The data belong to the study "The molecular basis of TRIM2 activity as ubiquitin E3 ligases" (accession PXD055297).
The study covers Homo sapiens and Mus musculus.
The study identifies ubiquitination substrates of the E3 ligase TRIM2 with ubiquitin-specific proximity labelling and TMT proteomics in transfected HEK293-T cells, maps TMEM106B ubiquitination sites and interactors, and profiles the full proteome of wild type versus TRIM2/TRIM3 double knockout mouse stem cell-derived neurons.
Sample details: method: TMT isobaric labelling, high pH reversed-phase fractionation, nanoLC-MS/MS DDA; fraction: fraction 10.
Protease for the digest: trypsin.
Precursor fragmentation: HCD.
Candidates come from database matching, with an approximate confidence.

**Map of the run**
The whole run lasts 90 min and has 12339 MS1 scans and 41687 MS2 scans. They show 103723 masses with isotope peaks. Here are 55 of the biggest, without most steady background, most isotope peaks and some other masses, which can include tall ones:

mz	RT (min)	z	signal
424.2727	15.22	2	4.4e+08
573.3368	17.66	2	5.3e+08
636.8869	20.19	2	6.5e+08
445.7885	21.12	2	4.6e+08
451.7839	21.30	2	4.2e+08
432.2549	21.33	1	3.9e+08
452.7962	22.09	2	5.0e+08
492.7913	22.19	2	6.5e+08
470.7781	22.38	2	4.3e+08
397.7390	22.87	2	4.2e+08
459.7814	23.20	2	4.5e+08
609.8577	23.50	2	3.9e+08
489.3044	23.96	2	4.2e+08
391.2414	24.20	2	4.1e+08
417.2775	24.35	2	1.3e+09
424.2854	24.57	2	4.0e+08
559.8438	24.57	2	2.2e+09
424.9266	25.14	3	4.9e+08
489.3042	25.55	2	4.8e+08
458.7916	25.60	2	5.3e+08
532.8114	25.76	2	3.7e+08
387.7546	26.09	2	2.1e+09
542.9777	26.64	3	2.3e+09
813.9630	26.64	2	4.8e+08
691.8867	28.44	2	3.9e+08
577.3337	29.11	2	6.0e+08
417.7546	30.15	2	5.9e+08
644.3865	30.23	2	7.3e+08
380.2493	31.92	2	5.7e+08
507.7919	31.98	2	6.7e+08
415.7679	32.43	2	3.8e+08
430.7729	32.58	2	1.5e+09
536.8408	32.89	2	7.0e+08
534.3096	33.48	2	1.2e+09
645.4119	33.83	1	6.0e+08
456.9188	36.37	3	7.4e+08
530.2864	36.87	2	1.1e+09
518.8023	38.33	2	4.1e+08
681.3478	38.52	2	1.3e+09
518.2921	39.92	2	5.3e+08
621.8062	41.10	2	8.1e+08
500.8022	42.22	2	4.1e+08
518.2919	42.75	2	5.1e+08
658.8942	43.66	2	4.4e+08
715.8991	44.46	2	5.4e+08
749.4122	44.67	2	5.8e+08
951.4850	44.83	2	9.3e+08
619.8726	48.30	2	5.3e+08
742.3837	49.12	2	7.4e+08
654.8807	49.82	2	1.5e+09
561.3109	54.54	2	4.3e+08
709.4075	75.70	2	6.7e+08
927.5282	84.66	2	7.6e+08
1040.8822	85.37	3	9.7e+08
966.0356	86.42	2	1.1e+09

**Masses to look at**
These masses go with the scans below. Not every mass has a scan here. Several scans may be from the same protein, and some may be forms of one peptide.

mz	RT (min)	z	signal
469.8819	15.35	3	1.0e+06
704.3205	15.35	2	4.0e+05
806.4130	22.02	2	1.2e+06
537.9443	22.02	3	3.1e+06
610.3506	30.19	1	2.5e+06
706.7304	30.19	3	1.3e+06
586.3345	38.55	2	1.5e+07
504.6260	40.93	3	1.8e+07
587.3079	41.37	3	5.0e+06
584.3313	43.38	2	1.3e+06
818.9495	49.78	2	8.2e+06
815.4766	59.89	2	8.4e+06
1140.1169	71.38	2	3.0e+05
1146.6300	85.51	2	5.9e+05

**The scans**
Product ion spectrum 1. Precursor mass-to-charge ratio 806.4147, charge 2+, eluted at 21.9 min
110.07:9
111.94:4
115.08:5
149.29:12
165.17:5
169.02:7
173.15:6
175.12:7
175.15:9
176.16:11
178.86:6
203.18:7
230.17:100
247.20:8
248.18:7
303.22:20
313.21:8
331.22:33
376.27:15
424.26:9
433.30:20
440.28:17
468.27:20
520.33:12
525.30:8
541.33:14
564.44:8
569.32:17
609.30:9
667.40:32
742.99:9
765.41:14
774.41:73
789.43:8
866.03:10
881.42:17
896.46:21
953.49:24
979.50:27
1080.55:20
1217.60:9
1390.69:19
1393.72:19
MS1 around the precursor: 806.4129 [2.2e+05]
Peaks accounted for:
376.27: y1
433.30: y2
520.33: y3
667.40: y4
896.46: y7
331.22: b1
468.27: b2
569.32: b3
979.50: y8-CH4SO
1080.55: y9-CH4SO
1217.60: y10-CH4SO
303.22: a1
440.28: a2
541.33: a3
774.41: parent-CH4SO++
110.07: Imm-H
230.17: whole tag
Top candidate: (tmt)-THTM(ox)GGDFSGK(tmt) [almost certain, 99%]
Protein: Kinesin-like protein KIF2A (Kif2a, P28740)

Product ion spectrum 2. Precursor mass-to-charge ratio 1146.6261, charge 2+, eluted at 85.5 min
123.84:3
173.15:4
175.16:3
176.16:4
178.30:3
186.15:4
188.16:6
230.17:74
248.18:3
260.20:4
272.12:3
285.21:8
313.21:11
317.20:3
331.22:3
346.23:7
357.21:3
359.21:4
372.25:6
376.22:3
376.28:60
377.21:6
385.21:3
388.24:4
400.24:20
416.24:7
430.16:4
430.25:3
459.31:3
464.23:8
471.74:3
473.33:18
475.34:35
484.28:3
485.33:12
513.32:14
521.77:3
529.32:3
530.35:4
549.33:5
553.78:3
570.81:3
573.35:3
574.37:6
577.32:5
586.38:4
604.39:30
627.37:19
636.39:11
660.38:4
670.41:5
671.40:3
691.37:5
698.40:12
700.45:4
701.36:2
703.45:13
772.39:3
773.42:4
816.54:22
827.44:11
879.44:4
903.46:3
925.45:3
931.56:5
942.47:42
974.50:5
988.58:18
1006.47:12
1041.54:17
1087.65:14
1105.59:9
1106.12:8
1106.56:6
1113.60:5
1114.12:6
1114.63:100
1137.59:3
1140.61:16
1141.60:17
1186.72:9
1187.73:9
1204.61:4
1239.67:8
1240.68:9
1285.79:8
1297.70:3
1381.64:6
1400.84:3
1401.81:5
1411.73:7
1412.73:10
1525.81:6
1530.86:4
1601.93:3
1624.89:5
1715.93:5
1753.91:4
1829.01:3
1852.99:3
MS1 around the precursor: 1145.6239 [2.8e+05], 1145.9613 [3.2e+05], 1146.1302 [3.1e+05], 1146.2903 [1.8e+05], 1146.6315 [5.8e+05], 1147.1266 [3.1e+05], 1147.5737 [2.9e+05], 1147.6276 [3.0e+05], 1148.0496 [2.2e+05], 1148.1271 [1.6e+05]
Peaks accounted for:
376.28: y1
475.34: y2
604.39: y3
703.45: y4
816.54: y5
931.56: y6
988.58: y7
1087.65: y8
1186.72: y9
1285.79: y10
377.21: b1
464.23: b2
577.32: b3
691.37: b4
1006.47: b7
1204.61: b9
586.38: y3-H2O
400.24: b2-CH4SO
513.32: b3-CH4SO
627.37: b4-CH4SO
698.40: b5-CH4SO
827.44: b6-CH4SO
942.47: b7-CH4SO
1041.54: b8-CH4SO
1140.61: b9-CH4SO
1239.67: b10-CH4SO
1411.73: b12-CH4SO
549.33: a3
272.12: internal VGD
385.21: internal VGDL
430.16: internal NAED
230.17: whole tag
1141.60: b9-CH4SO isotope
1187.73: y9 isotope
1240.68: b10-CH4SO isotope
1412.73: b12-CH4SO isotope
Top candidate: (tmt)-M(ox)SINAEDVVVGDLVEVK(tmt) picked at isotope +1 [more likely than not, 80%]
Protein: Sodium/potassium-transporting ATPase subunit alpha-1 (Atp1a1, Q8VDN2), if the peptide is right

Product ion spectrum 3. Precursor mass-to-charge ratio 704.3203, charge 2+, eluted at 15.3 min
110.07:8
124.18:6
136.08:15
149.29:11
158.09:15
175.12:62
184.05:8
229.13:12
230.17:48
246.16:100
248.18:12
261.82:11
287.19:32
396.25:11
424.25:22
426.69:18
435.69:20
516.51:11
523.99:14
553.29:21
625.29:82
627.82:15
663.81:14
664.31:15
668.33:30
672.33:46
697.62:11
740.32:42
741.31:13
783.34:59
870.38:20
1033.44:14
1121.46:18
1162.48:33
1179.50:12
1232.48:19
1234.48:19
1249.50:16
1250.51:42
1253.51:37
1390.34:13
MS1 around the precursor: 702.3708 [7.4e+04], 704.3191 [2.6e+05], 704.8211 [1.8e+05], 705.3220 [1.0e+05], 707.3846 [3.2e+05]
Peaks accounted for:
175.12: y1
246.16: y2
625.29: y5
740.32: y6
287.19: b1
424.25: b2
553.29: b3
668.33: b4
783.34: b5
870.38: b6
435.69: b6++
1033.44: b7
1162.48: b8
158.09: y1-NH3
229.13: y2-NH3
426.69: b6-H2O++
396.25: a2
110.07: Imm-H
136.08: Imm-Y
230.17: whole tag
Top candidate: (tmt)-GHEDDSYEAR [almost certain, 99%]
Protein: Activity-dependent neuroprotector homeobox protein (Adnp, Q9Z103)

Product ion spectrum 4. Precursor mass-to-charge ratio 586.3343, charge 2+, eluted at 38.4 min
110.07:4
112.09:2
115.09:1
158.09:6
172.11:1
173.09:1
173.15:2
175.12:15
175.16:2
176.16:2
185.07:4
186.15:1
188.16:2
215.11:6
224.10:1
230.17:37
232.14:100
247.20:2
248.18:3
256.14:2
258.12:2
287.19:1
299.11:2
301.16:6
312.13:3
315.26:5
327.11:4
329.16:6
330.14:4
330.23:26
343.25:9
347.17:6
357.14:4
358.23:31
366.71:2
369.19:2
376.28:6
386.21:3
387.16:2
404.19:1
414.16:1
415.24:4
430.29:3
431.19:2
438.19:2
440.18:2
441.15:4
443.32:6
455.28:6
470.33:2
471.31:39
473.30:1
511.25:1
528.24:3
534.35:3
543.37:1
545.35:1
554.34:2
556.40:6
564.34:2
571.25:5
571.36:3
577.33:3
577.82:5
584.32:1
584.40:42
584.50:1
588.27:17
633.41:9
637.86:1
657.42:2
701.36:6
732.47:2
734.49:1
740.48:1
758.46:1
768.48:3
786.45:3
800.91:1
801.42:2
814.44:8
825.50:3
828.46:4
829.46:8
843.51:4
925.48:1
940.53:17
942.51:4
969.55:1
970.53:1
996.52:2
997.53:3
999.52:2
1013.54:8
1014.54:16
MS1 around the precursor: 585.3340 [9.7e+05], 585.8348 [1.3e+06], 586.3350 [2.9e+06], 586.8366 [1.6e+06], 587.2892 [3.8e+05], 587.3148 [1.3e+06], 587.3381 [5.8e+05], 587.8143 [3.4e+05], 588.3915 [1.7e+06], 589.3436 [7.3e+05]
Peaks accounted for:
175.12: y1
232.14: y2
347.17: y3
404.19: y4
588.27: y6
701.36: y7
814.44: y8
358.23: b1
471.31: b2
584.40: b3
768.48: b5
825.50: b6
940.53: b7
158.09: y1-NH3
215.11: y2-NH3
329.16: y3-H2O
330.14: y3-NH3
387.16: y4-NH3
571.25: y6-NH3
330.23: a1
443.32: a2
556.40: a3
577.33: parent-H2O++
577.82: parent-NH3++
357.14: internal PSGN(deam)
414.16: internal PSGN(deam)G
112.09: Imm-R-NH3
230.17: whole tag
Top candidate: (tmt)-QLLPSGN(deam)GR [almost certain, 99%]
Protein: Activity-dependent neuroprotector homeobox protein (Adnp, Q9Z103)

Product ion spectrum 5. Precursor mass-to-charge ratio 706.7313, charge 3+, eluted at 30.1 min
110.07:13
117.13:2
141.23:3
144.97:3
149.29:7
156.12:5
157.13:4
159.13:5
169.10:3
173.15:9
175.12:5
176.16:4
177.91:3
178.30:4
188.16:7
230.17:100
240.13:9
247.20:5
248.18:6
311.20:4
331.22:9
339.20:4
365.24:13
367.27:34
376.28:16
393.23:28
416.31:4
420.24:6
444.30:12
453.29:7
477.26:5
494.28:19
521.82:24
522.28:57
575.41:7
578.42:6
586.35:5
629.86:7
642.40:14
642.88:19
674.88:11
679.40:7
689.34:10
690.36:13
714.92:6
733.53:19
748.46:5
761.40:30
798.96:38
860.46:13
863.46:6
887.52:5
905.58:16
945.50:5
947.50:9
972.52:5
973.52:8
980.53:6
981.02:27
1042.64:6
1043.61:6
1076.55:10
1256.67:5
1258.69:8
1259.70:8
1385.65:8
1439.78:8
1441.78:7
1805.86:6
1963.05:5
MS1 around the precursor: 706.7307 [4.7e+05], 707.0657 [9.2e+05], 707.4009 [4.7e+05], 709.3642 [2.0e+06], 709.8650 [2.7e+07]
Peaks accounted for:
376.28: y1
733.53: y2
367.27: y2++
905.58: y4
453.29: y4++
1042.64: y5
521.82: y5++
586.35: y6++
629.86: y7++
679.40: y8++
714.92: y9++
798.96: y11++
393.23: b1
522.28: b2
690.36: b4
761.40: b5
860.46: b6
947.50: b7
1076.55: b8
1385.65: b11
365.24: a1
494.28: a2
169.10: internal PA
240.13: internal PAA
339.20: internal PAAV
110.07: Imm-H
230.17: whole tag
Top candidate: (tmt)-YEPAAVSEHGDK(tmt)K(tmt) [almost certain, 99%]
Protein: Sodium/potassium-transporting ATPase subunit alpha-1 (Atp1a1, Q8VDN2)

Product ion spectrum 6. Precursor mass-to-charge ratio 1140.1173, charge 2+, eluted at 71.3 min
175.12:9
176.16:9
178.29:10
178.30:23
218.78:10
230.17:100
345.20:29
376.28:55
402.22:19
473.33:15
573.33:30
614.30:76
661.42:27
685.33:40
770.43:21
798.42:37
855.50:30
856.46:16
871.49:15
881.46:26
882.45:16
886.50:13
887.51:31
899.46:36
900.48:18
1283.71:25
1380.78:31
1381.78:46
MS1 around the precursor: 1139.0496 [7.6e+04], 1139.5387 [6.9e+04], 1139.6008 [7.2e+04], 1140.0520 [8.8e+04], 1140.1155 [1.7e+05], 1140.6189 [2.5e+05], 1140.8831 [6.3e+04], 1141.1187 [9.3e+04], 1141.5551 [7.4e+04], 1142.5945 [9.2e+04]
Peaks accounted for:
376.28: y1
661.42: y3
887.51: y5
1283.71: y9
1380.78: y10
345.20: b1
402.22: b2
614.30: b4
685.33: b5
798.42: b6
899.46: b7
881.46: b7-H2O
882.45: b7-NH3
770.43: a6
230.17: whole tag
1381.78: y10 isotope
Top candidate: (tmt)-DGPN(deam)ALTPPPTTPEWVK(tmt) [almost certain, 98%]
Protein: Sodium/potassium-transporting ATPase subunit alpha-1 (Atp1a1, Q8VDN2) (or a close relative)

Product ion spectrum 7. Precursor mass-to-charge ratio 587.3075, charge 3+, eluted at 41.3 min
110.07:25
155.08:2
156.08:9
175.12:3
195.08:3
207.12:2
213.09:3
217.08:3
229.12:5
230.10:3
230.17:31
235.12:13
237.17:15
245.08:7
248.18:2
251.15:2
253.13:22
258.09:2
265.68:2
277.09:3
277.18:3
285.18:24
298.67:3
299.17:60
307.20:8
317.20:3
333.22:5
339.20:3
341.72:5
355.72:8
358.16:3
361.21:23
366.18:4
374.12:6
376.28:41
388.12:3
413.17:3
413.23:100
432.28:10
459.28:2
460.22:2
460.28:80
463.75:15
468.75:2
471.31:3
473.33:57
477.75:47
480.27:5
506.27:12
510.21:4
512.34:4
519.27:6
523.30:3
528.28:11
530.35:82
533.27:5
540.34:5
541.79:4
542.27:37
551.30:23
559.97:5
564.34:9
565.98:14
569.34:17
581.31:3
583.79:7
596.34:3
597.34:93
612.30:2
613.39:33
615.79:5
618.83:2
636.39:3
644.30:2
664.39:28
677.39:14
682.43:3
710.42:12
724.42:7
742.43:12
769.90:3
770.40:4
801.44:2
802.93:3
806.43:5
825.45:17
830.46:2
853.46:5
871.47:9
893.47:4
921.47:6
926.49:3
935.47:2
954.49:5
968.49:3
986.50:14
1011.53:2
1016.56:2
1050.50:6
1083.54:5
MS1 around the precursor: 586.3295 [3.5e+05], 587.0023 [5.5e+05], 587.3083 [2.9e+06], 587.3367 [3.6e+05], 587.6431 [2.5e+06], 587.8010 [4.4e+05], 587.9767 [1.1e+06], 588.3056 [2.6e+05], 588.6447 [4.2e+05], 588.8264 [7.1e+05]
Peaks accounted for:
376.28: y1
473.33: y2
237.17: y2++
530.35: y3
265.68: y3++
677.39: y4
339.20: y4++
806.43: y5
935.47: y6
1050.50: y7
361.21: b1
460.28: b2
597.34: b3
299.17: b3++
710.42: b4
355.72: b4++
825.45: b5
413.23: b5++
954.49: b6
477.75: b6++
1083.54: b7
542.27: b7++
615.79: b8++
644.30: b9++
512.34: y3-H2O
613.39: y4-CH4SO
307.20: y4-CH4SO++
742.43: y5-CH4SO
871.47: y6-CH4SO
986.50: y7-CH4SO
468.75: b6-H2O++
533.27: b7-H2O++
333.22: a1
432.28: a2
569.34: a3
682.43: a4
926.49: a6
565.98: parent-CH4SO+++
581.31: parent-H2O+++
155.08: internal GP
217.08: internal DE-CO
229.12: internal ID
245.08: internal DE
251.15: internal HI
277.09: internal EM(ox)
358.16: internal IDE
366.18: internal HID
374.12: internal DEE
110.07: Imm-H
230.17: whole tag
Top candidate: (tmt)-MVHIDEEM(ox)GPK(tmt) [almost certain, 99%]
Protein: Activity-dependent neuroprotector homeobox protein (Adnp, Q9Z103)

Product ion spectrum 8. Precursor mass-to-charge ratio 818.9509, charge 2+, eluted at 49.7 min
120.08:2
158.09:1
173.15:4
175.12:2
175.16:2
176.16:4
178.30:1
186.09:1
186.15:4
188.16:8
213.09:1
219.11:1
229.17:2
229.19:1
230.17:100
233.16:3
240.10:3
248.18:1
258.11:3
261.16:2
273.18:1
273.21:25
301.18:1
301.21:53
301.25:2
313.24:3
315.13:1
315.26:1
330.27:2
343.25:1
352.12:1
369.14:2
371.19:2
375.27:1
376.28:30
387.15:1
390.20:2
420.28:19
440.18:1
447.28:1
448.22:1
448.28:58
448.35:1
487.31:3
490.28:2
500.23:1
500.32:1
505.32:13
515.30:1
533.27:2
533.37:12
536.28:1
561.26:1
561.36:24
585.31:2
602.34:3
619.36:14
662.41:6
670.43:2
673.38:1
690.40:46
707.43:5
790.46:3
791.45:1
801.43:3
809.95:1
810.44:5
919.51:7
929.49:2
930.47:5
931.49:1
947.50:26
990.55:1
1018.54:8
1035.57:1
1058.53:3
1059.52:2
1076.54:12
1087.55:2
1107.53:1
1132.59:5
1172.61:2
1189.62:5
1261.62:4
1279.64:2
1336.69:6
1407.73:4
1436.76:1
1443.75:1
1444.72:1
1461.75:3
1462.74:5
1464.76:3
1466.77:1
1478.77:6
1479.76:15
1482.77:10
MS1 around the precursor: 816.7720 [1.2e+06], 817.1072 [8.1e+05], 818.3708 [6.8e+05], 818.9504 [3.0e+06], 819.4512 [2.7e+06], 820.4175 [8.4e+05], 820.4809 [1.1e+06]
Peaks accounted for:
376.28: y1
505.32: y2
619.36: y3
1076.54: y7
1189.62: y8
1336.69: y9
301.21: b1
448.28: b2
561.36: b3
690.40: b4
947.50: b6
1018.54: b7
1132.59: b8
1261.62: b9
487.31: y2-H2O
602.34: y3-NH3
673.38: y4-NH3
1058.53: y7-H2O
1059.52: y7-NH3
1172.61: y8-NH3
801.43: b5-NH3
929.49: b6-H2O
930.47: b6-NH3
273.21: a1
420.28: a2
533.37: a3
662.41: a4
919.51: a6
990.55: a7
809.95: parent-H2O++
810.44: parent-NH3++
158.09: internal AN-CO
186.09: internal AN
233.16: internal FI-CO
240.10: internal EQ-H2O
258.11: internal EQ
261.16: internal FI
315.13: internal EAN
369.14: internal EQE-H2O
371.19: internal IEQ
387.15: internal EQE
390.20: internal FIE
500.23: internal IEQE
120.08: Imm-F
230.17: whole tag
Top candidate: (tmt)-AFIEQEANEK(tmt) [almost certain, 99%]
Protein: V-type proton ATPase subunit E 1 (Atp6v1e1, P50518) (or a close relative)

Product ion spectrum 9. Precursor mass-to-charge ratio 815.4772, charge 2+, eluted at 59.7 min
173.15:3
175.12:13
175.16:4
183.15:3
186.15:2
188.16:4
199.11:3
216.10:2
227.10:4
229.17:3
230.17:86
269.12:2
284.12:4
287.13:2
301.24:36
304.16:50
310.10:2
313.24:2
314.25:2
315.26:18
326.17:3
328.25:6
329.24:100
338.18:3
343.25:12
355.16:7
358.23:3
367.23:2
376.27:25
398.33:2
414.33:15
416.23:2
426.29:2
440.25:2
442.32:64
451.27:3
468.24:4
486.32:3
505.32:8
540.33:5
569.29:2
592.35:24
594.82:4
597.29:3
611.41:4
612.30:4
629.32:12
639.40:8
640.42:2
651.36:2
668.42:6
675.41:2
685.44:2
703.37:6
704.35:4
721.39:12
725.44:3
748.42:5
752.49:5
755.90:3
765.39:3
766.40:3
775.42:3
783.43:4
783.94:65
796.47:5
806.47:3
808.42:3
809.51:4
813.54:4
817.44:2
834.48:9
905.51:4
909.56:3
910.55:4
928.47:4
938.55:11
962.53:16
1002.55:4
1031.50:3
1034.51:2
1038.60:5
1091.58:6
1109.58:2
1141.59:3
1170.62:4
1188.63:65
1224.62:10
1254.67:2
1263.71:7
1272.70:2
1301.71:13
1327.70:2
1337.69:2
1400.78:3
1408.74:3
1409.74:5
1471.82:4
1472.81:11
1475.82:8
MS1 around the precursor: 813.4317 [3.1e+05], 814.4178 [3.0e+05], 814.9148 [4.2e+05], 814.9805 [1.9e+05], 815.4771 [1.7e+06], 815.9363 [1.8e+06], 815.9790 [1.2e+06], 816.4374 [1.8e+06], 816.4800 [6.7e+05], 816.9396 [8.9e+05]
Peaks accounted for:
376.27: y1
505.32: y2
592.35: y3
721.39: y4
834.48: y5
905.51: y6
962.53: y7
1091.58: y8
1188.63: y9
594.82: y9++
1301.71: y10
651.36: y10++
329.24: b1
442.32: b2
668.42: b4
725.44: b5
796.47: b6
909.56: b7
1038.60: b8
1254.67: b10
1170.62: y9-H2O
301.24: a1
414.33: a2
640.42: a4
806.47: parent-H2O++
199.11: internal PE-CO
227.10: internal PE
284.12: internal PEG
355.16: internal PEGA
468.24: internal PEGAL
597.29: internal PEGALE
230.17: whole tag
910.55: b7 isotope
Top candidate: (tmt)-VIPEGALESEK(tmt) [almost certain, 99%]
Protein: Activity-dependent neuroprotector homeobox protein (Adnp, Q9Z103)
Apparently also in the isolation window: (tmt)-IM(ox)NVIGEPIDER, charge 2, m/z 815.94; its peaks: y1 175.12, y2 304.16, y5 629.32, y8 928.47, b7 1002.55, y10 1141.59, b10 1327.70

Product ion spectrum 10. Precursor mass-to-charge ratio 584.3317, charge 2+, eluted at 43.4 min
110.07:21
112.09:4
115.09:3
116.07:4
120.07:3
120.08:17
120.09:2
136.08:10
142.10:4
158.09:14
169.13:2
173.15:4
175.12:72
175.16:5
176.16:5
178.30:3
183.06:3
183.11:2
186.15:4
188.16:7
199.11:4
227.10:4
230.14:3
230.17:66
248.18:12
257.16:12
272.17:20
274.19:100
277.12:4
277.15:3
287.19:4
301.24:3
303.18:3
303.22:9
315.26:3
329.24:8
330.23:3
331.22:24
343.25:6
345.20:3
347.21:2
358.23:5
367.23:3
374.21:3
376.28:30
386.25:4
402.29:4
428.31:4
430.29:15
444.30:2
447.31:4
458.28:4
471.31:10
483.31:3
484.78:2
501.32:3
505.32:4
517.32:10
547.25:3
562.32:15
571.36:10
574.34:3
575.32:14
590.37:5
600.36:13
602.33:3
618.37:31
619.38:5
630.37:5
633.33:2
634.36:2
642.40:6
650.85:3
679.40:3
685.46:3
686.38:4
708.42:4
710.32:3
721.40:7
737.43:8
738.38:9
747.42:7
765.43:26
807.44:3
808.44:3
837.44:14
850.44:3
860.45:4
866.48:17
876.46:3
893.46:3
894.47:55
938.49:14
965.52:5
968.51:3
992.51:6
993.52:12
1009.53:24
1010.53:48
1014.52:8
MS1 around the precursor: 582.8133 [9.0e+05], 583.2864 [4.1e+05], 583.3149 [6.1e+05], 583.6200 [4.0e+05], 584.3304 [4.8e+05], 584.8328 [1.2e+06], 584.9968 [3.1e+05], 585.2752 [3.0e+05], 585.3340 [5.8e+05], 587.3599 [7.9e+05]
Peaks accounted for:
175.12: y1
274.19: y2
738.38: y6
837.44: y7
331.22: b1
430.29: b2
517.32: b3
618.37: b4
765.43: b5
894.47: b6
158.09: y1-NH3
257.16: y2-NH3
633.33: y5-H2O
600.36: b4-H2O
747.42: b5-H2O
303.22: a1
402.29: a2
590.37: a4
737.43: a5
866.48: a6
575.32: parent-H2O++
277.12: internal FE
112.09: Imm-R-NH3
120.08: Imm-F
230.17: whole tag
Top candidate: (tmt)-TVSTFEVR [almost certain, 99%]
Protein: EGF domain-specific O-linked N-acetylglucosamine transferase (Eogt, Q8BYW9)

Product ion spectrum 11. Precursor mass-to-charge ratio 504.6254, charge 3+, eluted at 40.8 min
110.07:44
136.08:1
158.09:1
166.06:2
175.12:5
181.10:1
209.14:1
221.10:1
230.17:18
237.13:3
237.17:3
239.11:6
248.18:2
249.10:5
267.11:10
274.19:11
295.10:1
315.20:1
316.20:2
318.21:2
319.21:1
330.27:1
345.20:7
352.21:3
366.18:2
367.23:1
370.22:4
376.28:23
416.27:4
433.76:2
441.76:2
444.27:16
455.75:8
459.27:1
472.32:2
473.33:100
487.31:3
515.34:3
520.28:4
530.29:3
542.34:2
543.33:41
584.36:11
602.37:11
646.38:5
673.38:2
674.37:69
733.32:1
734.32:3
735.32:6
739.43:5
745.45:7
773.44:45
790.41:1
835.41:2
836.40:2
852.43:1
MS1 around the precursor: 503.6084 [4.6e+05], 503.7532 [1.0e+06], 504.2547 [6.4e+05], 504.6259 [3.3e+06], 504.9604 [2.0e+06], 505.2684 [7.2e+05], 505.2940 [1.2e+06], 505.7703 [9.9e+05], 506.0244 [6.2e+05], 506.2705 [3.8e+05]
Peaks accounted for:
376.28: y1
473.33: y2
237.17: y2++
602.37: y3
739.43: y4
370.22: y4++
345.20: b1
444.27: b2
543.33: b3
674.37: b4
773.44: b5
455.75: b6++
520.28: b7++
584.36: y3-H2O
416.27: a2
515.34: a3
646.38: a4
745.45: a5
209.14: internal VH-CO
237.13: internal VH
239.11: internal HE-CO
249.10: internal HE-H2O
267.11: internal HE
366.18: internal VHE
110.07: Imm-H
230.17: whole tag
Top candidate: (tmt)-DVVMVHEPK(tmt) [almost certain, 99%]
Protein: Kinesin-like protein KIF2A (Kif2a, P28740)

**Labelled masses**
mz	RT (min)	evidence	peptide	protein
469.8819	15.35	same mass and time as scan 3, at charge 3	(tmt)-GHEDDSYEAR	Adnp
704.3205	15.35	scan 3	(tmt)-GHEDDSYEAR	Adnp
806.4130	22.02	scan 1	(tmt)-THTM(ox)GGDFSGK(tmt)	Kif2a
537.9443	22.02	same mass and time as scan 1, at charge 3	(tmt)-THTM(ox)GGDFSGK(tmt)	Kif2a
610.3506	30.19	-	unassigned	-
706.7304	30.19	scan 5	(tmt)-YEPAAVSEHGDK(tmt)K(tmt)	Atp1a1
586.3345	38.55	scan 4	(tmt)-QLLPSGN(deam)GR	Adnp
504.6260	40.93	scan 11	(tmt)-DVVMVHEPK(tmt)	Kif2a
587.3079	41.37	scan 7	(tmt)-MVHIDEEM(ox)GPK(tmt)	Adnp
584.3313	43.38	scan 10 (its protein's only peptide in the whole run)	(tmt)-TVSTFEVR	Eogt (rests on one peptide)
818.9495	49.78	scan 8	(tmt)-AFIEQEANEK(tmt)	Atp6v1e1 (or a close relative)
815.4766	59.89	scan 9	(tmt)-VIPEGALESEK(tmt)	Adnp
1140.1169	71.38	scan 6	(tmt)-DGPN(deam)ALTPPPTTPEWVK(tmt)	Atp1a1 (or a close relative)
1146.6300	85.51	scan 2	(tmt)-M(ox)SINAEDVVVGDLVEVK(tmt) picked at isotope +1 (uncertain)	Atp1a1, if the peptide is right

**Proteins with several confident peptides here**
- Scans 1 and 11: 2 peptides of Kinesin-like protein KIF2A (Kif2a, P28740). These scans cover residues 251-259 and 319-329 of its 705 residues.
- Scans 3, 4, 7 and 9: 4 peptides of Activity-dependent neuroprotector homeobox protein (Adnp, Q9Z103). These scans cover residues 368-376, 532-542, 757-766 and 914-924 of its 1108 residues.
- Scans 5 and 6: 2 peptides of Sodium/potassium-transporting ATPase subunit alpha-1 (Atp1a1, Q8VDN2). These scans cover residues 10-22 and 75-91 of its 1023 residues. 1 of the peptides could also come from a close relative. Scan 2 may belong here too.